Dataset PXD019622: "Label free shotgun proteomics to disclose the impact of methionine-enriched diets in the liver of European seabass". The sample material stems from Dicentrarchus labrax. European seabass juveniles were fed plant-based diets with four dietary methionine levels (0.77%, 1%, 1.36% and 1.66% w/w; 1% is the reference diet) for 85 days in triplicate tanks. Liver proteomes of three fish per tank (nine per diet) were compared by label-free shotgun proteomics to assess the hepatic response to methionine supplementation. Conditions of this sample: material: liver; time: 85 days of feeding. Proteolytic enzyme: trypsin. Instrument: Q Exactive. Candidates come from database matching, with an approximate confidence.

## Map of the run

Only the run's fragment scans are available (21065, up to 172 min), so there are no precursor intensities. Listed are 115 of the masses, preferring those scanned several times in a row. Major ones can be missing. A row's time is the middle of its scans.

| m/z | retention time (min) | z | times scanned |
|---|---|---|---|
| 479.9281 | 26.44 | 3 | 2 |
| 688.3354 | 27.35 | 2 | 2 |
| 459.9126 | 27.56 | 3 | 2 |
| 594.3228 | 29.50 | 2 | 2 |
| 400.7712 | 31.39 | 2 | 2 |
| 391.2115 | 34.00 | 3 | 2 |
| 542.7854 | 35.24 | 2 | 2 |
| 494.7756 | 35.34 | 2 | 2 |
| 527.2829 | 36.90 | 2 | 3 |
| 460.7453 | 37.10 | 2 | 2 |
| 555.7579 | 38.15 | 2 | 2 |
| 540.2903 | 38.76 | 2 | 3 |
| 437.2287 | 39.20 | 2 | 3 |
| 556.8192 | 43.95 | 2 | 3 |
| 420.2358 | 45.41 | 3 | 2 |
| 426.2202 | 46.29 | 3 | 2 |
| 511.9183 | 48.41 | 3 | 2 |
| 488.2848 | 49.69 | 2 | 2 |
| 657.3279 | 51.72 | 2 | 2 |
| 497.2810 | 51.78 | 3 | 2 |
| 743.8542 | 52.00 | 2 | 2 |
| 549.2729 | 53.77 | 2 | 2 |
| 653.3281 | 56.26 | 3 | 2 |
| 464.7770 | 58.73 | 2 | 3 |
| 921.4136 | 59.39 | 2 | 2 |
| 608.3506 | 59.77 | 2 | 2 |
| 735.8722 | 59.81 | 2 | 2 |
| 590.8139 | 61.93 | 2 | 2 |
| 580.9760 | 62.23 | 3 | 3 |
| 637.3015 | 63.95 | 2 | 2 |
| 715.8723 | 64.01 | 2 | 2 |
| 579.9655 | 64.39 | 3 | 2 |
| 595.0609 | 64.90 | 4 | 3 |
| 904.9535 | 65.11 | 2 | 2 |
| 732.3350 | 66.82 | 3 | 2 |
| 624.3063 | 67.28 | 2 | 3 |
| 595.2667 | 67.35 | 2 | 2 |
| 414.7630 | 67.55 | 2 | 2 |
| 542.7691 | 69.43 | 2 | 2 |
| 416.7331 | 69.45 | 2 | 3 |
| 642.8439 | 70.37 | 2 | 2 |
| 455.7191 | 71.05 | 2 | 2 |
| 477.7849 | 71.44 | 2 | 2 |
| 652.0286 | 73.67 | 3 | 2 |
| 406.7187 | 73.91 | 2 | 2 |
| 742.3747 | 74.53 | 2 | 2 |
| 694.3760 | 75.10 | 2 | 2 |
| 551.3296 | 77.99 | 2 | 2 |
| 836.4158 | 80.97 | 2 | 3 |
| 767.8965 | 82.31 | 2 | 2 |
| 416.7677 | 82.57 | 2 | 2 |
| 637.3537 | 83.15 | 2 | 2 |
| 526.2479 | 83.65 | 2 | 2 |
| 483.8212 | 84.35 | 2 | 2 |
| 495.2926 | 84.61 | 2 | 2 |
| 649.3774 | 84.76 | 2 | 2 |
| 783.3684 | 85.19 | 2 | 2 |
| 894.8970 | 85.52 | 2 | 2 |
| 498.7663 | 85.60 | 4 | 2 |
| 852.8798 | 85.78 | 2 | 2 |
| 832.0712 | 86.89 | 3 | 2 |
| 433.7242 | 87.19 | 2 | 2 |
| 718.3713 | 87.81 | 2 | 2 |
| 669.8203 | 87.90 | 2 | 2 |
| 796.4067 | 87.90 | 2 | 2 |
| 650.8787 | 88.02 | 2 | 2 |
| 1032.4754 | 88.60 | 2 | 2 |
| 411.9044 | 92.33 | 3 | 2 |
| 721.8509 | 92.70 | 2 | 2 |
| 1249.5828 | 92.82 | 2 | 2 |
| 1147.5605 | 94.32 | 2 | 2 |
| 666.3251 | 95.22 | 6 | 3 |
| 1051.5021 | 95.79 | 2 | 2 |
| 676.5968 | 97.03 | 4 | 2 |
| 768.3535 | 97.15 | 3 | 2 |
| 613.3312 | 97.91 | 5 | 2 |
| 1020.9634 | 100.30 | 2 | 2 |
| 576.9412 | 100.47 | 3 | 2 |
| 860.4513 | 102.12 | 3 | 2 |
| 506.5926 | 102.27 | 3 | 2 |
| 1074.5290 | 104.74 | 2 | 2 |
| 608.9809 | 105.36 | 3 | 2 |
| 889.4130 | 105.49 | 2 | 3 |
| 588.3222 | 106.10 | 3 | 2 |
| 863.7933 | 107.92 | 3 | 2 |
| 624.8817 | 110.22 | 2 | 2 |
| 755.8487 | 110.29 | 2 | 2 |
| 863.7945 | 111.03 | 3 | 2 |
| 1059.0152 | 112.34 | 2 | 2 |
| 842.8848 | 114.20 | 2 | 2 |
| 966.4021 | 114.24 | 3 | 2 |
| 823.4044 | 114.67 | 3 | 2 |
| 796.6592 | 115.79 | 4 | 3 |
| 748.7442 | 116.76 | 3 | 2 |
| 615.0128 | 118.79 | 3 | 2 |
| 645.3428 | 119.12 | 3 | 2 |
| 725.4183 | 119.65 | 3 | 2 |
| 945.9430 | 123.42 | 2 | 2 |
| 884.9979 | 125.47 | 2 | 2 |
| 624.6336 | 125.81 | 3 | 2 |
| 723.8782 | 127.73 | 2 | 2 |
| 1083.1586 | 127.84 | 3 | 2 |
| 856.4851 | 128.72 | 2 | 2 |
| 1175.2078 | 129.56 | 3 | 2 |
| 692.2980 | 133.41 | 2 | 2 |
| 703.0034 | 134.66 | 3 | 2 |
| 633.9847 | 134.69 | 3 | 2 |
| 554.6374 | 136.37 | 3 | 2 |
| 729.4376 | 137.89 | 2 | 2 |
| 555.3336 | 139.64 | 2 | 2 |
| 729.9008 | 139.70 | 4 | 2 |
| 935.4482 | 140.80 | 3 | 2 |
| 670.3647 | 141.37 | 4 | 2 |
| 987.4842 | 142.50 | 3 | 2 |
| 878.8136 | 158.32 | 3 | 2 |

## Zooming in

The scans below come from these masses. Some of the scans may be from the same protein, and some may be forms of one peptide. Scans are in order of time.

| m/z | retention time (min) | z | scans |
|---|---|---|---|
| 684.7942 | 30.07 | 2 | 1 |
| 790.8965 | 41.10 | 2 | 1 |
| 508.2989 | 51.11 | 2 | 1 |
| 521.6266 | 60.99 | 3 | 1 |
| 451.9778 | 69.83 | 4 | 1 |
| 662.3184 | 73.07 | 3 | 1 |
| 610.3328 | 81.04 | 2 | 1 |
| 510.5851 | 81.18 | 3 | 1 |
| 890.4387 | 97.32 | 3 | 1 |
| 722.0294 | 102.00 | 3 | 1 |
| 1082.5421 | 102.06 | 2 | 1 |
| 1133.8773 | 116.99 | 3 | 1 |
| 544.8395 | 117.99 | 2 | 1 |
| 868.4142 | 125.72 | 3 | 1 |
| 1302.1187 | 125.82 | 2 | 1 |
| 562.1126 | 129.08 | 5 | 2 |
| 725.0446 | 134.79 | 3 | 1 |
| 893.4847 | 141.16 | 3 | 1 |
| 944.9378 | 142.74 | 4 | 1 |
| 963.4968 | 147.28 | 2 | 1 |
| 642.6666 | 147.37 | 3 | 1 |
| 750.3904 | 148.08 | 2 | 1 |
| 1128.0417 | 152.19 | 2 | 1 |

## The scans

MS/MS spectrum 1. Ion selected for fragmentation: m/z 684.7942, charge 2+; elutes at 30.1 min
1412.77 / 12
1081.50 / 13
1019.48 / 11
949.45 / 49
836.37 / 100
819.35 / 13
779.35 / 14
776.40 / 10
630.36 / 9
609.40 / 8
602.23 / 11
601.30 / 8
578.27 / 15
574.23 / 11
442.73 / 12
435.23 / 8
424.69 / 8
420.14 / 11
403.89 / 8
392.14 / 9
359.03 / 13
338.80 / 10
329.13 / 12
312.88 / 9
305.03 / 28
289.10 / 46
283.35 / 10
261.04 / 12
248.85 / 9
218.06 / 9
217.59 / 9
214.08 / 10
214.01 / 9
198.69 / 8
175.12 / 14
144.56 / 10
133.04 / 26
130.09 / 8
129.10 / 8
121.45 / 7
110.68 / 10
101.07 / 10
Sequence: AGC[+57.0215]MIGNSSC[+57.0215]GVR (very strong, 99%)
Source protein: Bifunctional UDP-N-acetylglucosamine 2-epimerase/N-acetylmannosamine kinase (gne, A0A8C4E0Z5)
What each peak is: {"101.07": "a2", "133.04": "C(cam) immonium", "175.12": "y1", "218.06": "int GC[+57.0215]", "289.10": "b3", "392.14": "a4", "420.14": "b4", "578.27": "y5", "779.35": "y7", "819.35": "y8-NH3", "836.37": "y8", "949.45": "y9"}

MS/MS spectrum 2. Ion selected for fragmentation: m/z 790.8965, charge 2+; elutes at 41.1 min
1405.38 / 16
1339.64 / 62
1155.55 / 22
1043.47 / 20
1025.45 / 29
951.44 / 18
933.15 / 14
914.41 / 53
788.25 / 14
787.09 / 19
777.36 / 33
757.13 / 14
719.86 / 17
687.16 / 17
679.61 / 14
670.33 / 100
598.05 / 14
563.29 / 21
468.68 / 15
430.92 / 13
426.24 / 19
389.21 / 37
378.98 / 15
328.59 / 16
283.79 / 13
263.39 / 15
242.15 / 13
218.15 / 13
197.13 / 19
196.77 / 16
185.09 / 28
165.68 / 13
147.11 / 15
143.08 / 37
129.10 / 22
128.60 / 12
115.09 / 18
Sequence: AAVPSIQHC[+57.0215]LDNGAK (very strong, 99%)
Source protein: Phosphoglycerate kinase (pgk1, A0A8C4IFY6)
What each peak is: {"115.09": "a2", "129.10": "y1-H2O", "143.08": "b2", "147.11": "y1", "185.09": "int PS", "197.13": "int VP", "218.15": "y2", "242.15": "b3", "389.21": "y4", "426.24": "b5", "563.29": "int PSIQH", "670.33": "y12(2+)", "719.86": "y13(2+)", "777.36": "y7", "914.41": "y8", "1025.45": "y9-NH3", "1155.55": "y10", "1339.64": "y12"}

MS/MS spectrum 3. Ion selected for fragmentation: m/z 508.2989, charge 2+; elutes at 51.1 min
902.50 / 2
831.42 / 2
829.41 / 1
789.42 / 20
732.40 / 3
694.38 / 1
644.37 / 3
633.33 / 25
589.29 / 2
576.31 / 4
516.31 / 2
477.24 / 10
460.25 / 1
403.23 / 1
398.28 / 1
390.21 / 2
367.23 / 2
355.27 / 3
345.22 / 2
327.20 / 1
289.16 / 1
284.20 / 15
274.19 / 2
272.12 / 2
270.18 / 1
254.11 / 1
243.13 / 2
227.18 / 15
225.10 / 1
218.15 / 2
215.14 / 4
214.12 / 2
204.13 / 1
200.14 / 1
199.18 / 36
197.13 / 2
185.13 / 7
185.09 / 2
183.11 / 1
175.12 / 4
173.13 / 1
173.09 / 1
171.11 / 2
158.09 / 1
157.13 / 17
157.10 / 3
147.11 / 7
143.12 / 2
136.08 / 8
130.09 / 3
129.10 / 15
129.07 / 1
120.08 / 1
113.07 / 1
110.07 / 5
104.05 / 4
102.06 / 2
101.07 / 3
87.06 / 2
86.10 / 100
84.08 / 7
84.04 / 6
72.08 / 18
Sequence: ILGVGVSTGGR (very strong, 99%)
Source protein: Bifunctional UDP-N-acetylglucosamine 2-epimerase/N-acetylmannosamine kinase (gne, A0A8C4E0Z5)
What each peak is: {"72.08": "V immonium", "86.10": "L/I immonium", "129.10": "int GV-CO", "143.12": "int LG-CO", "157.10": "int GV", "158.09": "y1-NH3", "171.11": "int LG", "175.12": "y1", "199.18": "a2", "214.12": "int GVG", "227.18": "b2", "270.18": "int LGV", "284.20": "b3", "289.16": "y3", "327.20": "int LGVG", "390.21": "y4", "477.24": "y5", "576.31": "y6", "633.33": "y7", "732.40": "y8", "789.42": "y9", "902.50": "y10"}

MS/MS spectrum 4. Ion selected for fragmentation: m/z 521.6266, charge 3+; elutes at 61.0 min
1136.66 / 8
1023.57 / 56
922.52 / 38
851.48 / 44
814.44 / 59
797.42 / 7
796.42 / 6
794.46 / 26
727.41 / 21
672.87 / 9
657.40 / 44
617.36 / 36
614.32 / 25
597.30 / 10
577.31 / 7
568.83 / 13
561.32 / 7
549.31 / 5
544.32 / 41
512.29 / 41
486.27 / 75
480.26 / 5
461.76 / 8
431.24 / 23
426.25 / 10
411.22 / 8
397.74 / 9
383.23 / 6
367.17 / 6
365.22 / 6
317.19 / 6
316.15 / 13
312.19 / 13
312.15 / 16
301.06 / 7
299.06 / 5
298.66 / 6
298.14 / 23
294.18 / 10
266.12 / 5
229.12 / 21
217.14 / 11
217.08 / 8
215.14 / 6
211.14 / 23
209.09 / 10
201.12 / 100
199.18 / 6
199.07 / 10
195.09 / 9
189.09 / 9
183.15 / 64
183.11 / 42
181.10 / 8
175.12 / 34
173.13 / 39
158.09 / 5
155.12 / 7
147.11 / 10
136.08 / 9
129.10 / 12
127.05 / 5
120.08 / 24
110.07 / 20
Sequence: LSEPITAGHLINAAR (very strong, 99%)
Source protein: Bifunctional UDP-N-acetylglucosamine 2-epimerase/N-acetylmannosamine kinase (gne, A0A8C4E0Z5)
What each peak is: {"110.07": "H immonium", "158.09": "y1-NH3", "173.13": "a2", "175.12": "y1", "183.11": "b2-H2O", "183.15": "int PI-CO", "189.09": "int SE-CO", "195.09": "int GH", "199.07": "int SE-H2O", "201.12": "b2", "211.14": "int PI", "215.14": "int IT", "217.08": "int SE", "266.12": "int AGH", "294.18": "int PIT-H2O", "312.15": "b3-H2O", "312.19": "int PIT", "317.19": "y3", "367.17": "int TAGH", "383.23": "int PITA", "397.74": "y7(2+)", "426.25": "y8(2+)", "431.24": "y4", "461.76": "y9(2+)", "512.29": "y10(2+)", "544.32": "y5", "568.83": "y11(2+)", "577.31": "int PITAGH", "617.36": "y12(2+)", "657.40": "y6", "672.87": "y13-H2O(2+)", "794.46": "y7", "851.48": "y8", "922.52": "y9", "1023.57": "y10", "1136.66": "y11"}

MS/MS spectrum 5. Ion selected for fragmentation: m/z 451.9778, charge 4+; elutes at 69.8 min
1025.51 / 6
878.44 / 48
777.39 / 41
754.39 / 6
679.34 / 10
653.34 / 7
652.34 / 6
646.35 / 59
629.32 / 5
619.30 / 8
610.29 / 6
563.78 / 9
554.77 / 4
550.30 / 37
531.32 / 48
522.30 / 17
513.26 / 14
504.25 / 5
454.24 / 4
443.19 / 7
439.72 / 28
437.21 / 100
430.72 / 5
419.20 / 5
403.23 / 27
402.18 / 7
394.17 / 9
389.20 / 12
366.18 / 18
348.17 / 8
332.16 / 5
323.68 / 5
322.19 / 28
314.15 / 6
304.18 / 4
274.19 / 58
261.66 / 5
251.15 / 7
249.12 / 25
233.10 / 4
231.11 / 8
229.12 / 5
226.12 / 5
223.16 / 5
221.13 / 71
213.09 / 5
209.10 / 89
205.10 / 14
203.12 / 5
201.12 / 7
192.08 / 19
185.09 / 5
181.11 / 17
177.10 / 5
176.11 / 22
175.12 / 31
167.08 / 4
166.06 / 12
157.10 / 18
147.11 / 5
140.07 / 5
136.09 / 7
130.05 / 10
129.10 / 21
Sequence: AHLDIETFTMDKEVR (very strong, 99%)
Source protein: Argininosuccinate synthase (ASS, A0A162BRL2)
What each peak is: {"175.12": "y1", "181.11": "a2", "201.12": "int LD-CO", "205.10": "int TM-CO", "209.10": "b2", "221.13": "int TF-CO", "223.16": "int HL-CO", "229.12": "int LD", "231.11": "int TF-H2O", "233.10": "int TM", "249.12": "int TF", "251.15": "int HL", "274.19": "y2", "304.18": "b3-H2O", "322.19": "b3", "323.68": "y5(2+)", "366.18": "int HLD", "389.20": "y6(2+)", "403.23": "y3", "419.20": "y10(3+)", "430.72": "y7-H2O(2+)", "437.21": "b4", "439.72": "y7(2+)", "504.25": "y8-H2O(2+)", "513.26": "y8(2+)", "522.30": "a5", "531.32": "y4", "550.30": "b5", "554.77": "y9-H2O(2+)", "563.78": "y9(2+)", "619.30": "y10-H2O(2+)", "629.32": "y5-NH3", "646.35": "y5", "679.34": "b6", "777.39": "y6", "878.44": "y7", "1025.51": "y8"}

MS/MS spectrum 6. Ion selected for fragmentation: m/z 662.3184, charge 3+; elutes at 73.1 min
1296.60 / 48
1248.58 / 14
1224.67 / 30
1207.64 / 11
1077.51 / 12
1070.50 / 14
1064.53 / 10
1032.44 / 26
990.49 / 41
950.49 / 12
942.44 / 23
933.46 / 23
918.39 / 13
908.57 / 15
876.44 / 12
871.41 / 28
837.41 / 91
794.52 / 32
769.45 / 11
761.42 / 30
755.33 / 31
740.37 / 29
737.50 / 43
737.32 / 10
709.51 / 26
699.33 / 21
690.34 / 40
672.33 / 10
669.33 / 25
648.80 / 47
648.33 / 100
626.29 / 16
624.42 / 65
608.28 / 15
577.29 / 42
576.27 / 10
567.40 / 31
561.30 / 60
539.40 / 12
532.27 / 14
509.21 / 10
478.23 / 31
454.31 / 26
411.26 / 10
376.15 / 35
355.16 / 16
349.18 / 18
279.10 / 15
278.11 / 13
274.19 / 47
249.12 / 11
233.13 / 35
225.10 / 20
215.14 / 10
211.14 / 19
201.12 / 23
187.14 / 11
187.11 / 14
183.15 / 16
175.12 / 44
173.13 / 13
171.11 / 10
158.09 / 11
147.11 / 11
Sequence: LPYDVTPEQAMAHEEVR (very strong, 99%)
Source protein: IQ motif containing GTPase activating protein 1 (iqgap1, A0A8P4KGR7)
What each peak is: {"158.09": "y1-NH3", "175.12": "y1", "183.15": "a2", "211.14": "b2", "274.19": "y2", "355.16": "int PEQ", "376.15": "int PYD", "532.27": "y4", "576.27": "int PYDVT", "648.80": "y11(2+)", "669.33": "y5", "699.33": "y12(2+)", "740.37": "y6", "871.41": "y7", "942.44": "y8", "1070.50": "y9", "1296.60": "y11"}
Apparently also in the isolation window: RVVVIGIGNSGGDIAVESSR (3+), giving y3 349.18, b4 454.31, y4 478.23, b5 567.40, y5 577.29, b6 624.42, y6 648.33, b7 737.50, y7 761.42, b8 794.52, y8 876.44, b9 908.57, y9 933.46, y10 990.49, y11 1077.51, b13 1224.67, y13 1248.58

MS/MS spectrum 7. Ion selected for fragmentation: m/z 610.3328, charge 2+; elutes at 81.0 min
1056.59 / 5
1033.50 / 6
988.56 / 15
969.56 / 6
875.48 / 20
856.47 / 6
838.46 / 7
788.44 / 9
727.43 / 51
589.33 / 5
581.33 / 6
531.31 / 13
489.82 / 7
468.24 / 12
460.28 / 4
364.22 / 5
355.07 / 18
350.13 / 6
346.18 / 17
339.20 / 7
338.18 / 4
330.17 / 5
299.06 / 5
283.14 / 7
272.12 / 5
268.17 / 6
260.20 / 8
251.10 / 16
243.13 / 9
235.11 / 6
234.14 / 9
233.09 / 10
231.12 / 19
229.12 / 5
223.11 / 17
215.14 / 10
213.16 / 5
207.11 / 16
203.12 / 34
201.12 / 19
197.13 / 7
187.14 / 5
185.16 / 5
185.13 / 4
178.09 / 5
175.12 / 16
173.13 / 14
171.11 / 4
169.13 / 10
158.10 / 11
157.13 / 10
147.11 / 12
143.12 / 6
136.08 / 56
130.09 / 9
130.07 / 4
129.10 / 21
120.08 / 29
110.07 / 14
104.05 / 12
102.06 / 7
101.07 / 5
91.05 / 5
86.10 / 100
Sequence: YSLQ[+0.9840]PVAAELK (very strong, 99%)
Source protein: Phosphoglycerate kinase (pgk1, A0A8C4IFY6)
What each peak is: {"86.10": "L/I immonium", "102.06": "E immonium", "129.10": "y1-H2O", "130.09": "y1-NH3", "136.08": "Y immonium", "143.12": "int VA-CO", "147.11": "y1", "169.13": "int PV-CO", "171.11": "int VA", "173.13": "int SL-CO", "197.13": "int PV", "201.12": "int SL", "215.14": "int LQ[+0.9840]-CO", "223.11": "a2", "233.09": "b2-H2O", "243.13": "int LQ[+0.9840]", "251.10": "b2", "260.20": "y2", "268.17": "int PVA", "272.12": "int AAE", "330.17": "int SLQ[+0.9840]", "339.20": "int PVAA", "346.18": "b3-H2O", "364.22": "y7(2+)", "460.28": "y4", "468.24": "int PVAAE", "531.31": "y5", "581.33": "int PVAAEL", "727.43": "y7", "838.46": "y8-H2O", "856.47": "y8", "969.56": "y9", "1056.59": "y10"}

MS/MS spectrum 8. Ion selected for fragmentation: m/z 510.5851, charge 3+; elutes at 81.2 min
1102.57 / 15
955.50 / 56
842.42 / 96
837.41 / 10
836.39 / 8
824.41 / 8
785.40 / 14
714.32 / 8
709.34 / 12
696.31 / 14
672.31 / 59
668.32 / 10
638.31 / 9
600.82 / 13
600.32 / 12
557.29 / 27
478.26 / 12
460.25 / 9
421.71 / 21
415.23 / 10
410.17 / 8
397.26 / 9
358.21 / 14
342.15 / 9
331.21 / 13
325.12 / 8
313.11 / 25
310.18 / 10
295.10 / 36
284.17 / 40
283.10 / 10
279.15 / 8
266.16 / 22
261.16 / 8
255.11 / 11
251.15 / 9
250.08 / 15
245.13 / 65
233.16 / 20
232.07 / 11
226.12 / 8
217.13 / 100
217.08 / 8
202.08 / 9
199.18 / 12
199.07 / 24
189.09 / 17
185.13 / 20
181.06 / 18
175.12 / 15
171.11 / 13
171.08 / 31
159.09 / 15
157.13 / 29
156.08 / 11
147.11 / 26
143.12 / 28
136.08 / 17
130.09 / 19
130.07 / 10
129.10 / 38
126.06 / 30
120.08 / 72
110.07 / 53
Sequence: ESNPFLGIDC[+57.0215]LHK (very strong, 99%)
Source protein: T-complex protein 1 subunit epsilon (A0A8C4HYI5)
What each peak is: {"110.07": "H immonium", "120.08": "F immonium", "129.10": "y1-H2O", "130.09": "y1-NH3", "143.12": "int LG-CO", "147.11": "y1", "171.11": "int LG", "189.09": "a2", "199.07": "b2-H2O", "202.08": "int SN", "217.08": "b2", "217.13": "int PF-CO", "233.16": "int FL-CO", "245.13": "int PF", "251.15": "int LH", "261.16": "int FL", "266.16": "y2-H2O", "279.15": "y4(2+)", "284.17": "y2", "313.11": "b3-H2O", "358.21": "int PFL", "397.26": "y3", "410.17": "b4-H2O", "415.23": "int PFLG", "421.71": "y7(2+)", "478.26": "y8(2+)", "557.29": "y4", "600.32": "y10(2+)", "600.82": "y10(2+)+i", "672.31": "y5", "785.40": "y6", "824.41": "y7-H2O", "842.42": "y7", "955.50": "y8", "1102.57": "y9"}

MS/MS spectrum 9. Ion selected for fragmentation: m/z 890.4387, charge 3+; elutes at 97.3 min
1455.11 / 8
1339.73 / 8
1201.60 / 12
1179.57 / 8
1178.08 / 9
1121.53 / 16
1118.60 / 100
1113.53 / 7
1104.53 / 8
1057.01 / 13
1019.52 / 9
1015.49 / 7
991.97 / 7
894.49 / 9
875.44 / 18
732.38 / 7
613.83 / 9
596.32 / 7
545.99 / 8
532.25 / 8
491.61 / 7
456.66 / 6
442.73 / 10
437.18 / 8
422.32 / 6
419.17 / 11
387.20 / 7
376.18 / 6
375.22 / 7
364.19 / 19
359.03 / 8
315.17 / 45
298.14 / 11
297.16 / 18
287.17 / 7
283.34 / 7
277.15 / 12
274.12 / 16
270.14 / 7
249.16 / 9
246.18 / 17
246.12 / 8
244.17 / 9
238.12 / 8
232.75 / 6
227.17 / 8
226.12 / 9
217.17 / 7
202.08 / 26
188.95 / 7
Sequence: NSLLEDDNTFHLVRPADEIDEVK (strong, 90%)
Source protein: Plexin b2a, tandem duplicate 1 (LOC127358667, A0A8C4EG40)
What each peak is: {"202.08": "b2", "246.18": "y2", "287.17": "a3", "297.16": "b3-H2O", "298.14": "b3-NH3", "315.17": "b3", "375.22": "y3", "732.38": "y6", "1015.49": "y9", "1057.01": "y18(2+)", "1121.53": "y19(2+)", "1178.08": "y20(2+)"}

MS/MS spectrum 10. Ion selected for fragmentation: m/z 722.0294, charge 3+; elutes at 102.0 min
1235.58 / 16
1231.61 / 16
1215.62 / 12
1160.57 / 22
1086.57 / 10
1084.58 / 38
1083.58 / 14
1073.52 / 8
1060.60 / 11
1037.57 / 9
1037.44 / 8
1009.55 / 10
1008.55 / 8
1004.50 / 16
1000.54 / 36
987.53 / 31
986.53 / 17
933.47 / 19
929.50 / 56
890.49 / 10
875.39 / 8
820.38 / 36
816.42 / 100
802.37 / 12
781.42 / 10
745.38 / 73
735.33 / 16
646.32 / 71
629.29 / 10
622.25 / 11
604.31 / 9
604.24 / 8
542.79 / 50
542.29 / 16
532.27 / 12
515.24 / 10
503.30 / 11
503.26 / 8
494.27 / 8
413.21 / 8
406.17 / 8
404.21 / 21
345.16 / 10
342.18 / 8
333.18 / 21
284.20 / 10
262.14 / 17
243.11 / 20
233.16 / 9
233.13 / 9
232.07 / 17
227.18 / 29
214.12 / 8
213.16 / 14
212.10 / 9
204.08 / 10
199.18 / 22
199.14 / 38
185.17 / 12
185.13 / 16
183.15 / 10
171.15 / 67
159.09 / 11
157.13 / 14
Sequence: VVYGGGASEIAC[+57.0215]ALAVNQAADK (very strong, 99%)
Source protein: T-complex protein 1 subunit epsilon (A0A8C4HYI5)
What each peak is: {"157.13": "int IA-CO", "171.15": "a2", "185.13": "int IA", "199.14": "b2", "204.08": "int AC[+57.0215]-CO", "214.12": "int VN", "232.07": "int AC[+57.0215]", "243.11": "int NQ", "262.14": "y2", "284.20": "int LAV", "333.18": "y3", "342.18": "int VNQ", "345.16": "int IAC[+57.0215]", "404.21": "y4", "413.21": "int AVNQ", "515.24": "y5-NH3", "532.27": "y5", "604.31": "b7", "629.29": "y6-NH3", "646.32": "y6", "745.38": "y7", "802.37": "b9-H2O", "816.42": "y8", "820.38": "b9", "929.50": "y9", "933.47": "b10", "1000.54": "y10", "1004.50": "b11", "1160.57": "y11", "1231.61": "y12", "1235.58": "b13"}

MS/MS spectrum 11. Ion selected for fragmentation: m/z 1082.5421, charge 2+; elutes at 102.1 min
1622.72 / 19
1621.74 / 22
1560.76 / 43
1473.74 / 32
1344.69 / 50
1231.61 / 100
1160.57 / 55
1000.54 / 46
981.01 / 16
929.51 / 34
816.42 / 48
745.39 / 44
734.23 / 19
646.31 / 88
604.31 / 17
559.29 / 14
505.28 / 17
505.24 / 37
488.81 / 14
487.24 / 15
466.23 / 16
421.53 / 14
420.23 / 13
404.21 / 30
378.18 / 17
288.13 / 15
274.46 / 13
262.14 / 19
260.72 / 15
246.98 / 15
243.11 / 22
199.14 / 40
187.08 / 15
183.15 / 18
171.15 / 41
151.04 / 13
The same neutral mass as scan 10, at another charge and at about the same time. The peaks in common include that scan's y4, y6, y7, y8, y9, y10, y11 and y12.
Sequence: VVYGGGASEIAC[+57.0215]ALAVNQAADK (very strong, 99%)
Source protein: T-complex protein 1 subunit epsilon (A0A8C4HYI5)
What each peak is: {"171.15": "a2", "199.14": "b2", "243.11": "int NQ", "262.14": "y2", "404.21": "y4", "604.31": "b7", "646.31": "y6", "745.39": "y7", "816.42": "y8", "929.51": "y9", "1000.54": "y10", "1160.57": "y11", "1231.61": "y12", "1344.69": "y13", "1473.74": "y14", "1560.76": "y15"}

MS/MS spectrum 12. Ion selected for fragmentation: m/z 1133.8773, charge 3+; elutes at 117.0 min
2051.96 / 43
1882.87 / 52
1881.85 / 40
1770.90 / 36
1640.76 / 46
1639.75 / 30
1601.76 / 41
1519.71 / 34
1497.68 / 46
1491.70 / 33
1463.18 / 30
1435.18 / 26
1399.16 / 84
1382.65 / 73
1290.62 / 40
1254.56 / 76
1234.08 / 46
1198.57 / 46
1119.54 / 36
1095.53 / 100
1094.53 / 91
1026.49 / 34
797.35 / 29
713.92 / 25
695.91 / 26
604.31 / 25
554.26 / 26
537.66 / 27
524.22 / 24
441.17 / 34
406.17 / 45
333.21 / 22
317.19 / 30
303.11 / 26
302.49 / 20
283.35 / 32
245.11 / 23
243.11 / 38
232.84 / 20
Compared with scan 11, this peptide measures about 1235.54 Da heavier. Shared peaks include that scan's b7. Moved by the same mass: that scan's y2 to 1497.68 (y12 here), y4 to 1639.75 (y14 here), y6 to 1881.85 (y16 here), y8 to 2051.96 (y18 here).
Sequence: VVYGGGASEIAC[+57.0215]ALAVNQAADKC[+57.0215]PSLEQYAMR (strong, 90%)
Source protein: T-complex protein 1 subunit epsilon (A0A8C4HYI5)
What each peak is: {"243.11": "int NQ", "303.11": "int AC[+57.0215]A", "604.31": "b7", "797.35": "y6", "1026.49": "y18(2+)", "1094.53": "y9", "1095.53": "y9+i", "1198.57": "y21(2+)", "1234.08": "y22(2+)", "1254.56": "y10", "1290.62": "y23(2+)", "1382.65": "y11", "1497.68": "y12", "1519.71": "y29(2+)", "1639.75": "y14", "1640.76": "y14+i", "1881.85": "y16", "2051.96": "y18"}

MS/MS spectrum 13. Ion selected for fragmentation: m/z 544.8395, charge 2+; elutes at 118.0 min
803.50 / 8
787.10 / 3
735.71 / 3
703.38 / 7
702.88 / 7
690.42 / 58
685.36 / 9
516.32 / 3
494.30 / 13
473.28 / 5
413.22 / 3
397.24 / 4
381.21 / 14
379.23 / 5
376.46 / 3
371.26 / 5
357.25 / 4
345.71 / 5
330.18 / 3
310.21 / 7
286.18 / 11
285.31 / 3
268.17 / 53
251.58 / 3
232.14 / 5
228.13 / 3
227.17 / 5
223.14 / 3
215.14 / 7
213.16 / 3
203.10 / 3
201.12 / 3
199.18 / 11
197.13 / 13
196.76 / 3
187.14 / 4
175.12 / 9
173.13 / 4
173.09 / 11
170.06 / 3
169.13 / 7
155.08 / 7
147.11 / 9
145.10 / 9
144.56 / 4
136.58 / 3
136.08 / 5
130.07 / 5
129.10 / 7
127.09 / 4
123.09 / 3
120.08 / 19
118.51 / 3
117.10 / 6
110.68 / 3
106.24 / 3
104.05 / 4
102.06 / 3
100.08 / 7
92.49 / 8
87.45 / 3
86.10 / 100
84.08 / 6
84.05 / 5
Sequence: ATLIPVLSFK (very strong, 99%)
Source protein: Uroporphyrinogen-III synthase (HEM4, E6ZHM8)
What each peak is: {"84.08": "K-NH3 immonium", "86.10": "L/I immonium", "120.08": "F immonium", "129.10": "y1-H2O", "145.10": "a2", "147.11": "y1", "155.08": "b2-H2O", "169.13": "int PV-CO", "173.09": "b2", "173.13": "int LS-CO", "187.14": "int TL-CO", "197.13": "int PV", "199.18": "int LI-CO", "201.12": "int LS", "213.16": "int VL", "215.14": "int TL", "227.17": "int LI", "268.17": "b3-H2O", "286.18": "b3", "310.21": "int IPV", "345.71": "y6(2+)", "381.21": "y3", "397.24": "int PVLS", "494.30": "y4", "690.42": "y6", "803.50": "y7"}

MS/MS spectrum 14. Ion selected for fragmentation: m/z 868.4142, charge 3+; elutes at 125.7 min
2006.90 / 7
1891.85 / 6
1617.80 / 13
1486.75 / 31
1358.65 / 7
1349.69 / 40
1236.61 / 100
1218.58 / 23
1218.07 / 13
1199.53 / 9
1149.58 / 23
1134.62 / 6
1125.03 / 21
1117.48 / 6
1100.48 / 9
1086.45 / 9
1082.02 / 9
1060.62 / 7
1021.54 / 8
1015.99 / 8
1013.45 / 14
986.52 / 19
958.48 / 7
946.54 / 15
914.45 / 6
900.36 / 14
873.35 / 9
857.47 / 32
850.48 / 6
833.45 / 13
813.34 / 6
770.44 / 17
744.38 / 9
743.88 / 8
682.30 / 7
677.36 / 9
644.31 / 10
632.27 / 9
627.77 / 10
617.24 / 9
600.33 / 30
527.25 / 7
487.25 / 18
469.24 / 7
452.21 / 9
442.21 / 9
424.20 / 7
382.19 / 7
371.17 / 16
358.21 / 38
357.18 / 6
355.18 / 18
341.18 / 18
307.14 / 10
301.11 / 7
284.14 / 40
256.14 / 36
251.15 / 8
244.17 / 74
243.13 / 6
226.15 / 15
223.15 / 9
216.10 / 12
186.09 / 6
Sequence: APWSMDANLMHISYESGILENPK (very strong, 99%)
Source protein: Argininosuccinate synthase (ASS, A0A162BRL2)
What each peak is: {"186.09": "int AN", "223.15": "int HI-CO", "226.15": "y2-H2O", "243.13": "int LE", "244.17": "y2", "251.15": "int HI", "256.14": "int PW-CO", "284.14": "int PW", "301.11": "int DAN", "341.18": "y3-NH3", "355.18": "b3", "357.18": "int LEN", "358.21": "y3", "371.17": "int PWS", "382.19": "int LMH", "424.20": "b4-H2O", "442.21": "b4", "469.24": "y4-H2O", "487.25": "y4", "600.33": "y5", "617.24": "int PWSMD", "627.77": "b11(2+)", "743.88": "y13(2+)", "744.38": "y13(2+)+i", "770.44": "y7", "857.47": "y8", "873.35": "b8", "914.45": "y16-NH3(2+)", "958.48": "y17(2+)", "986.52": "y9", "1015.99": "y18(2+)", "1117.48": "b10", "1125.03": "y20(2+)", "1149.58": "y10", "1218.07": "y21(2+)", "1218.58": "y21(2+)+i", "1236.61": "y11", "1349.69": "y12", "1486.75": "y13", "1617.80": "y14"}

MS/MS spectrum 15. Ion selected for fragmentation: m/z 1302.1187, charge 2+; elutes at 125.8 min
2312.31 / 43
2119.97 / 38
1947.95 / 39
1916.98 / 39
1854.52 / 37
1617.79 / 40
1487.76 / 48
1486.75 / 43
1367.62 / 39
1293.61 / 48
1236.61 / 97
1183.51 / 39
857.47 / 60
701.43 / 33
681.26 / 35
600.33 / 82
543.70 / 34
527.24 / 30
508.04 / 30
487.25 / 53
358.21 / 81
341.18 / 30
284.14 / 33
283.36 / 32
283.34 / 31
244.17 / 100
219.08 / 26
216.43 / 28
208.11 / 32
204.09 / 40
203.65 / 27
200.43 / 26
The same neutral mass as scan 14, in a different charge state and at about the same time. Shared peaks include scan 14's y2, y3, y4, y5, y8, y11, y13 and y14.
Sequence: APWSMDANLMHISYESGILENPK (strong, 90%)
Source protein: Argininosuccinate synthase (ASS, A0A162BRL2)
What each peak is: {"244.17": "y2", "284.14": "int PW", "341.18": "y3-NH3", "358.21": "y3", "487.25": "y4", "600.33": "y5", "857.47": "y8", "1236.61": "y11", "1293.61": "p-NH3(2+)", "1367.62": "b12", "1486.75": "y13", "1487.76": "y13+i", "1617.79": "y14"}

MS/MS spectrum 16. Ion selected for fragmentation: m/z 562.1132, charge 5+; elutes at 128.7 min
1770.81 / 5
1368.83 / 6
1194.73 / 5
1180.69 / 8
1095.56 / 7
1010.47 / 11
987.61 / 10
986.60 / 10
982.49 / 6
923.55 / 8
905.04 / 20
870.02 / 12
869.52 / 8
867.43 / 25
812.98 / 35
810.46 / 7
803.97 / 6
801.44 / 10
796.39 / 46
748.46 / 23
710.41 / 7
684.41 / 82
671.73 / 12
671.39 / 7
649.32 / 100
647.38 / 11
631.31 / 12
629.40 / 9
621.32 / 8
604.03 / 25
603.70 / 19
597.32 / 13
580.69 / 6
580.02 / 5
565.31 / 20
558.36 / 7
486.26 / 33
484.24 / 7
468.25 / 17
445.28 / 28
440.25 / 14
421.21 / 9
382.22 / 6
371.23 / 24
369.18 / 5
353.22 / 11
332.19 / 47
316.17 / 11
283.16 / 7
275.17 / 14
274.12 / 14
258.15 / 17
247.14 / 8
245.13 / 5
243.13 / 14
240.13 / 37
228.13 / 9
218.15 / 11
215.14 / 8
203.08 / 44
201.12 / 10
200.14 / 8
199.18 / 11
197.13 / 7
Sequence: KELDYFAMALEKPQRPFLAILGGAK (very strong, 98%)
Source protein: Phosphoglycerate kinase (pgk1, A0A8C4IFY6)
What each peak is: {"200.14": "y2-H2O", "201.12": "y2-NH3", "203.08": "int AM", "215.14": "int EL-CO", "218.15": "y2", "228.13": "int LGG", "240.13": "b2-H2O", "243.13": "int EL", "245.13": "int PF", "258.15": "b2", "274.12": "int AMA", "275.17": "y3", "316.17": "int MAL", "332.19": "y4", "353.22": "b3-H2O", "371.23": "b3", "382.22": "int PQR", "445.28": "y5", "468.25": "b4-H2O", "486.26": "b4", "558.36": "y6", "580.02": "y16(3+)", "603.70": "y17(3+)", "604.03": "y17(3+)+i", "621.32": "a5", "629.40": "y7", "631.31": "b5-H2O", "647.38": "y18(3+)", "649.32": "b5", "684.41": "y13(2+)", "748.46": "y14(2+)", "796.39": "b6", "803.97": "y15-H2O(2+)", "812.98": "y15(2+)", "867.43": "b7", "869.52": "y16(2+)", "870.02": "y16(2+)+i", "905.04": "y17(2+)", "986.60": "y10", "987.61": "y10+i"}

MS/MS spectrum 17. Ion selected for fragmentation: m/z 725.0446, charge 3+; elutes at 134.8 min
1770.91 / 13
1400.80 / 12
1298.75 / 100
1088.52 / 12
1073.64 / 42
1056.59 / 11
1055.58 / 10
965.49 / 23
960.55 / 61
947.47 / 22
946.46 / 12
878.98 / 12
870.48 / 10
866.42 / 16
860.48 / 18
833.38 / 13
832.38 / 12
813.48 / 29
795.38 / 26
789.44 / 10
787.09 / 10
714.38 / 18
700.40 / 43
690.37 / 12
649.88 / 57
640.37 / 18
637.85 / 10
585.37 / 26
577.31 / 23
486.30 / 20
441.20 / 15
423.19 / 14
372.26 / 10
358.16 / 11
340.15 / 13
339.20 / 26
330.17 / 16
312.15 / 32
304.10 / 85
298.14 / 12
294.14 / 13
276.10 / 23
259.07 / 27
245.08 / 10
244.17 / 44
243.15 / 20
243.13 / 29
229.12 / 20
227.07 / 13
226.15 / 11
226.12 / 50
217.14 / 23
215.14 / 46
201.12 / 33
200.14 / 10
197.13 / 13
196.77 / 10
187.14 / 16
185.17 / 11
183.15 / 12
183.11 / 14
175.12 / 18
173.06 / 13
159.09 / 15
Sequence: no confident match

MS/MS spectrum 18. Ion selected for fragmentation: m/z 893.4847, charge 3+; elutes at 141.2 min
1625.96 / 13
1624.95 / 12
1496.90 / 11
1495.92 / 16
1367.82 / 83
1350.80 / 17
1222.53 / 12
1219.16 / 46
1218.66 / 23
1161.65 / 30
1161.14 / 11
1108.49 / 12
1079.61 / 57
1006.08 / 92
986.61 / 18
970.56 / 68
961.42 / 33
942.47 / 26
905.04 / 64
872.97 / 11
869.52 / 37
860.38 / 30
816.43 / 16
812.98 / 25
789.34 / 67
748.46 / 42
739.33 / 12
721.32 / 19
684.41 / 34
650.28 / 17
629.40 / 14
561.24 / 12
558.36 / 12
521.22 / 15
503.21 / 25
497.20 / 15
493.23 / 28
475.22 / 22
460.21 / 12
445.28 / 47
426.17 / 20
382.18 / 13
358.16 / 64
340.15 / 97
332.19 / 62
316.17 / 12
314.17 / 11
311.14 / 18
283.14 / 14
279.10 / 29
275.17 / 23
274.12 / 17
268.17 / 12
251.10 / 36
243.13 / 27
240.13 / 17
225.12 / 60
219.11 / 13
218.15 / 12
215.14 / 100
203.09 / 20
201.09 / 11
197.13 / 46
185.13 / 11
Against scan 16, this peptide measures about 128.10 Da lighter. Shared peaks include scan 16's y6, y7, y10, y13(2+), y14(2+), y15(2+), y16(2+) and y17(2+). Moved by the same mass: scan 16's b3 to 243.13 (b2 here), b4 to 358.16 (b3 here), b5 to 521.22 (b4 here), b7 to 739.33 (b6 here).
Sequence: ELDYFAMALEKPQRPFLAILGGAK (very strong, 99%)
Source protein: Phosphoglycerate kinase (pgk1, A0A8C4IFY6)
What each peak is: {"185.13": "int AL", "203.09": "int AM", "215.14": "a2", "218.15": "y2", "219.11": "int FA", "225.12": "b2-H2O", "243.13": "b2", "251.10": "int DY-CO", "274.12": "int AMA", "275.17": "y3", "279.10": "int DY", "283.14": "int YF-CO", "311.14": "int YF", "314.17": "int ALE", "316.17": "int MAL", "332.19": "y4", "340.15": "b3-H2O", "358.16": "b3", "382.18": "int YFA", "426.17": "int DYF", "445.28": "y5", "493.23": "a4", "497.20": "int DYFA", "503.21": "b4-H2O", "521.22": "b4", "558.36": "y6", "629.40": "y7", "650.28": "b5-H2O", "684.41": "y13(2+)", "721.32": "b6-H2O", "739.33": "b6", "748.46": "y14(2+)", "812.98": "y15(2+)", "869.52": "y16(2+)", "905.04": "y17(2+)", "970.56": "y18(2+)", "986.61": "y10", "1006.08": "y19(2+)", "1079.61": "y20(2+)", "1161.14": "y21(2+)", "1218.66": "y22(2+)", "1219.16": "y22(2+)+i", "1367.82": "y13", "1495.92": "y14", "1624.95": "y15", "1625.96": "y15+i"}

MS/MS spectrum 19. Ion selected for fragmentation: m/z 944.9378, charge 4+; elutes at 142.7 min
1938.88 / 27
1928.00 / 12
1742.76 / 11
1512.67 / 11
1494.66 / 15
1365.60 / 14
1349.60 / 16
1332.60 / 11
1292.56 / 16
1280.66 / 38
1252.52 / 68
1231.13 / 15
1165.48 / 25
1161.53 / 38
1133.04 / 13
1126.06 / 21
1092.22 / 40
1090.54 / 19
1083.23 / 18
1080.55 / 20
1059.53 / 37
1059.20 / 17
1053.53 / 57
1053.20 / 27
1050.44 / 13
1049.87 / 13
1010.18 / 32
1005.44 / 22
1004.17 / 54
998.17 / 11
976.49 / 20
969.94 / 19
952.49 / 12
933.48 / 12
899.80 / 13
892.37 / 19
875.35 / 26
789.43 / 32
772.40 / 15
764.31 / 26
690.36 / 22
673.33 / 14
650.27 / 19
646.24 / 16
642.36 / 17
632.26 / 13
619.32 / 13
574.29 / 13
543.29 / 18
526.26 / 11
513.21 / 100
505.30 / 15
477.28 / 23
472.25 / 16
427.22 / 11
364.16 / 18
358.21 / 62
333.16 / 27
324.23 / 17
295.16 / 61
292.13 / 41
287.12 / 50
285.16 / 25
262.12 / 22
Sequence: FPLFNAVYQIC[+57.0215]YQGHPVTEFISC[+57.0215]LQNHPEHM (very strong, 99%)
Source protein: Glycerol-3-phosphate dehydrogenase [NAD(+)] (LOC127376786, A0A8C4IJD5)
What each peak is: {"262.12": "int FN", "285.16": "int NAV", "287.12": "y2", "292.13": "int YQ", "333.16": "int FNA", "358.21": "b3", "364.16": "int HPE", "427.22": "int PVTE", "472.25": "int PLFN", "513.21": "y4", "543.29": "int PLFNA", "574.29": "int PVTEF", "619.32": "b5", "632.26": "y5-H2O", "642.36": "int PLFNAV", "650.27": "y5", "673.33": "b6-NH3", "690.36": "b6", "764.31": "y6", "772.40": "b7-NH3", "789.43": "b7", "875.35": "y7-NH3", "892.37": "y7", "952.49": "b8", "969.94": "y16(2+)", "1080.55": "b9", "1133.04": "b19(2+)", "1165.48": "y9", "1252.52": "y10", "1292.56": "y21(2+)", "1365.60": "y11", "1494.66": "y24(2+)", "1512.67": "y12", "1742.76": "y14", "1938.88": "y16"}

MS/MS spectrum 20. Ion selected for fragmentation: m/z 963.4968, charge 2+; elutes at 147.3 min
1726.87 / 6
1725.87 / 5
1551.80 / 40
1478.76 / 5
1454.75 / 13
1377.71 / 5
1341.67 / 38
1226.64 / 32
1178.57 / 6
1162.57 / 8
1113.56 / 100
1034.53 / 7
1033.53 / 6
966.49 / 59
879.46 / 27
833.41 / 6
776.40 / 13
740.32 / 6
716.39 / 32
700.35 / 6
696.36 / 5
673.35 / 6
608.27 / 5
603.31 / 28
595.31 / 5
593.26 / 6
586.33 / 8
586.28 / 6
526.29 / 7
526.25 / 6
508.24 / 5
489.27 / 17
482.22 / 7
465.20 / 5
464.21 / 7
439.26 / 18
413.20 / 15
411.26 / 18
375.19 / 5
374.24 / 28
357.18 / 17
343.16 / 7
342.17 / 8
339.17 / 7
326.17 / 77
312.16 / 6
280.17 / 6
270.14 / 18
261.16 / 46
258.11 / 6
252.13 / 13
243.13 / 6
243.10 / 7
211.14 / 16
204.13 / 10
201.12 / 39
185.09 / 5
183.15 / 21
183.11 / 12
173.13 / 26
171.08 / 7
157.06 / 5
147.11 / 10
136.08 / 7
Sequence: VTSSPLDIFSYLNDIGGK (very strong, 99%)
Source protein: Argininosuccinate synthase (ASS, A0A162BRL2)
What each peak is: {"136.08": "Y immonium", "147.11": "y1", "173.13": "a2", "183.11": "b2-H2O", "183.15": "int PL-CO", "185.09": "int SP", "201.12": "b2", "204.13": "y2", "211.14": "int PL", "261.16": "y3", "270.14": "b3-H2O", "326.17": "int PLD", "343.16": "int LND", "357.18": "b4-H2O", "374.24": "y4", "375.19": "b4", "413.20": "int SPLD", "439.26": "int PLDI", "489.27": "y5", "586.28": "y6-NH3", "586.33": "int PLDIF", "603.31": "y6", "673.35": "int PLDIFS", "700.35": "b7", "716.39": "y7", "776.40": "y14(2+)", "879.46": "y8", "966.49": "y9", "1113.56": "y10", "1226.64": "y11", "1341.67": "y12", "1454.75": "y13", "1551.80": "y14", "1725.87": "y16", "1726.87": "y16+i"}

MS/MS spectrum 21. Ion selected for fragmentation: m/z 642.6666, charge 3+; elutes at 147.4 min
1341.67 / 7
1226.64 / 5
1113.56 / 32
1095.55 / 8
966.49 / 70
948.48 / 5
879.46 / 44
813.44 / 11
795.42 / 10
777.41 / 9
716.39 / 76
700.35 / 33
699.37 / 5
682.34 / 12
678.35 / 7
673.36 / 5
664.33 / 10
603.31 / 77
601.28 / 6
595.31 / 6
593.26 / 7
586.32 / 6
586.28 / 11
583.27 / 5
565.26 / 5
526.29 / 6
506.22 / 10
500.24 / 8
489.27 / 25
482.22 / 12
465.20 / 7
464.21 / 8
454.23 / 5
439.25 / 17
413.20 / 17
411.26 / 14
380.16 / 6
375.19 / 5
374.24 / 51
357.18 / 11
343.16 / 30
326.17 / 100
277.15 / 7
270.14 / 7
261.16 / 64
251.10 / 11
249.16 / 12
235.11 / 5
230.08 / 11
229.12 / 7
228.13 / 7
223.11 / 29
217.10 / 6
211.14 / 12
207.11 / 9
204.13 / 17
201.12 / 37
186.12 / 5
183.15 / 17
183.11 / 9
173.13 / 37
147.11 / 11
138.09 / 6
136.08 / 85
The same neutral mass as scan 20, at another charge and at about the same time. The peaks in common include scan 20's y5, y6, y7, y8, y9, y10, y11 and y12.
Sequence: VTSSPLDIFSYLNDIGGK (very strong, 99%)
Source protein: Argininosuccinate synthase (ASS, A0A162BRL2)
What each peak is: {"136.08": "Y immonium", "147.11": "y1", "173.13": "a2", "183.11": "b2-H2O", "183.15": "int PL-CO", "186.12": "y2-H2O", "201.12": "b2", "204.13": "y2", "207.11": "int FS-CO", "211.14": "int PL", "217.10": "int FS-H2O", "223.11": "int SY-CO", "228.13": "int LN", "229.12": "int LD", "230.08": "int ND", "235.11": "int FS", "249.16": "int YL-CO", "251.10": "int SY", "261.16": "y3", "270.14": "b3-H2O", "277.15": "int YL", "326.17": "int PLD", "343.16": "int LND", "357.18": "b4-H2O", "374.24": "y4", "375.19": "b4", "413.20": "int SPLD", "439.25": "int PLDI", "454.23": "b5-H2O", "489.27": "y5", "506.22": "int YLND", "586.28": "y6-NH3", "586.32": "int PLDIF", "603.31": "y6", "673.36": "int PLDIFS", "682.34": "b7-H2O", "699.37": "y7-NH3", "700.35": "b7", "716.39": "y7", "795.42": "b8-H2O", "813.44": "b8", "879.46": "y8", "948.48": "y9-H2O", "966.49": "y9", "1095.55": "y10-H2O", "1113.56": "y10", "1226.64": "y11", "1341.67": "y12"}

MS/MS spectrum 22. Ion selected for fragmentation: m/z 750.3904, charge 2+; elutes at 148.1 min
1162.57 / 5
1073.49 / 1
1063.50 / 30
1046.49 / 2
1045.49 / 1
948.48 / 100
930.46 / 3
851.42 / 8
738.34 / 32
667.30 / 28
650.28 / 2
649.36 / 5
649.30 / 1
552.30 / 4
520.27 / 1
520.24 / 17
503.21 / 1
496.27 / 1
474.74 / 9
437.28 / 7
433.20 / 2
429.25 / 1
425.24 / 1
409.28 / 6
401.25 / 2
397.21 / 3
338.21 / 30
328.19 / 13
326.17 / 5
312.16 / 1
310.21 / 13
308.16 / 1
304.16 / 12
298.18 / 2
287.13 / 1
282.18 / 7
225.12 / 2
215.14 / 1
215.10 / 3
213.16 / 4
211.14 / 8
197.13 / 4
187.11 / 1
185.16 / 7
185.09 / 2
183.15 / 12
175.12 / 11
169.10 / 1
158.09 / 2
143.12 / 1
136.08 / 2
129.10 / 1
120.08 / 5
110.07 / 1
Sequence: [-17.0265]-QIIVDPLAFSEER (very strong, 99%)
Source protein: Catenin alpha-1 (A0A8C4HU34)
What each peak is: {"120.08": "F immonium", "158.09": "y1-NH3", "175.12": "y1", "183.15": "int PL-CO", "185.16": "int IV-CO", "187.11": "int VD-CO", "197.13": "a2", "211.14": "int PL", "213.16": "int IV", "215.10": "int VD", "225.12": "b2", "282.18": "int PLA", "287.13": "y2-NH3", "304.16": "y2", "310.21": "a3", "312.16": "int VDP", "326.17": "int DPL", "328.19": "int IVD", "338.21": "b3", "397.21": "int DPLA", "409.28": "a4", "425.24": "int IVDP", "429.25": "int PLAF", "433.20": "y3", "437.28": "b4", "474.74": "y8(2+)", "503.21": "y4-NH3", "520.24": "y4", "552.30": "b5", "649.30": "y5-H2O", "649.36": "b6", "650.28": "y5-NH3", "667.30": "y5", "738.34": "y6", "851.42": "y7", "930.46": "y8-H2O", "948.48": "y8", "1045.49": "y9-H2O", "1046.49": "y9-NH3", "1063.50": "y9", "1162.57": "y10"}

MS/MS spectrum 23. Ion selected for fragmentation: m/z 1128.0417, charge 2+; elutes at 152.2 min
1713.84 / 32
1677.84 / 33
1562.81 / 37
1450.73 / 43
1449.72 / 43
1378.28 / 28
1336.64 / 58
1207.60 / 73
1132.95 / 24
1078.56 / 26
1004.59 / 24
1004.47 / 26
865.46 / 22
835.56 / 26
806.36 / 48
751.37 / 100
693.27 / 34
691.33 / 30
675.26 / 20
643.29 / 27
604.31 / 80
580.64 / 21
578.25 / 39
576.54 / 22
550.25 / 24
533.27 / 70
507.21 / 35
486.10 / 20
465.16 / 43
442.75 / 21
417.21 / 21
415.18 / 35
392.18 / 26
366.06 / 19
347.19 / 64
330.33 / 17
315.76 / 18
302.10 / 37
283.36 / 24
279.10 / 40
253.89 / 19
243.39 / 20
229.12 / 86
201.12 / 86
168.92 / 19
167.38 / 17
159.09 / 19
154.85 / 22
Sequence: DLYDADLLEEDVIFAWAEK (very strong, 99%)
Source protein: Eukaryotic translation initiation factor 5 (eif5, A0A8C4DTQ0)
What each peak is: {"159.09": "W immonium", "201.12": "a2", "229.12": "b2", "279.10": "int YD", "302.10": "int DAD", "347.19": "y3", "392.18": "b3", "415.18": "int DADL", "465.16": "int YDAD", "507.21": "b4", "533.27": "y4", "550.25": "a5", "578.25": "b5", "604.31": "y5", "675.26": "b6-H2O", "693.27": "b6", "751.37": "y6", "806.36": "b7", "1078.56": "y9", "1207.60": "y10", "1336.64": "y11", "1449.72": "y12", "1450.73": "y12+i", "1562.81": "y13", "1677.84": "y14"}

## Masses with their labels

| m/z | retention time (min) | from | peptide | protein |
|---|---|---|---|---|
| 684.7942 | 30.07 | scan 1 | AGC[+57.0215]MIGNSSC[+57.0215]GVR | gne |
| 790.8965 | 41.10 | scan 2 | AAVPSIQHC[+57.0215]LDNGAK | pgk1 |
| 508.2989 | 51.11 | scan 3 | ILGVGVSTGGR | gne |
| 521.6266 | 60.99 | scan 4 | LSEPITAGHLINAAR | gne |
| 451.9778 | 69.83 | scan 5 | AHLDIETFTMDKEVR | ASS |
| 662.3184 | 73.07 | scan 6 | LPYDVTPEQAMAHEEVR | iqgap1 |
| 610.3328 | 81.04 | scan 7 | YSLQ[+0.9840]PVAAELK | pgk1 |
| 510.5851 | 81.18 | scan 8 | ESNPFLGIDC[+57.0215]LHK | T-complex protein 1 subunit epsilon (A0A8C4HYI5) |
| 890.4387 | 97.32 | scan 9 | NSLLEDDNTFHLVRPADEIDEVK | Plexin b2a, tandem duplicate 1 (A0A8C4EG40) |
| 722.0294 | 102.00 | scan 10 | VVYGGGASEIAC[+57.0215]ALAVNQAADK | T-complex protein 1 subunit epsilon (A0A8C4HYI5) |
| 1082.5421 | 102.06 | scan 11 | VVYGGGASEIAC[+57.0215]ALAVNQAADK | T-complex protein 1 subunit epsilon (A0A8C4HYI5) |
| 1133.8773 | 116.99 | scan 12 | VVYGGGASEIAC[+57.0215]ALAVNQAADKC[+57.0215]PSLEQYAMR | T-complex protein 1 subunit epsilon (A0A8C4HYI5) |
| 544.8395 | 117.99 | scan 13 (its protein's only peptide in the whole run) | ATLIPVLSFK | HEM4 (rests on one peptide) |
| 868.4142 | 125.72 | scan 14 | APWSMDANLMHISYESGILENPK | ASS |
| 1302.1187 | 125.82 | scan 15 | APWSMDANLMHISYESGILENPK | ASS |
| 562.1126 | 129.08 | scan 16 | KELDYFAMALEKPQRPFLAILGGAK | pgk1 |
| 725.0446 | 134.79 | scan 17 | unlabelled | - |
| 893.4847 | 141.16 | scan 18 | ELDYFAMALEKPQRPFLAILGGAK | pgk1 |
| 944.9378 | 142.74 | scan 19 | FPLFNAVYQIC[+57.0215]YQGHPVTEFISC[+57.0215]LQNHPEHM | Glycerol-3-phosphate dehydrogenase [NAD(+)] (A0A8C4IJD5) |
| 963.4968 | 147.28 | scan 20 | VTSSPLDIFSYLNDIGGK | ASS |
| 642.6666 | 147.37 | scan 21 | VTSSPLDIFSYLNDIGGK | ASS |
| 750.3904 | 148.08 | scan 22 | [-17.0265]-QIIVDPLAFSEER | Catenin alpha-1 (A0A8C4HU34) |
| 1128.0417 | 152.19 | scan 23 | DLYDADLLEEDVIFAWAEK | eif5 |

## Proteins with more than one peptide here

- Scans 1, 3 and 4: 3 peptides of Bifunctional UDP-N-acetylglucosamine 2-epimerase/N-acetylmannosamine kinase (gne, A0A8C4E0Z5). These scans cover residues 327-339, 500-510 and 651-665 of its 755 residues.
- Scans 2, 7, 16 and 18: 4 peptides of Phosphoglycerate kinase (pgk1, A0A8C4IFY6). These scans cover residues 42-56, 76-86 and 193-217 of its 418 residues.
- Scans 5, 14, 15, 20 and 21: 3 peptides of Argininosuccinate synthase (ASS, A0A162BRL2). These scans cover residues 177-199, 243-260 and 293-307 of its 413 residues.
- Scans 8, 10, 11 and 12: 3 peptides of T-complex protein 1 subunit epsilon (A0A8C4HYI5). These scans cover residues 444-475 and 510-522 of its 567 residues.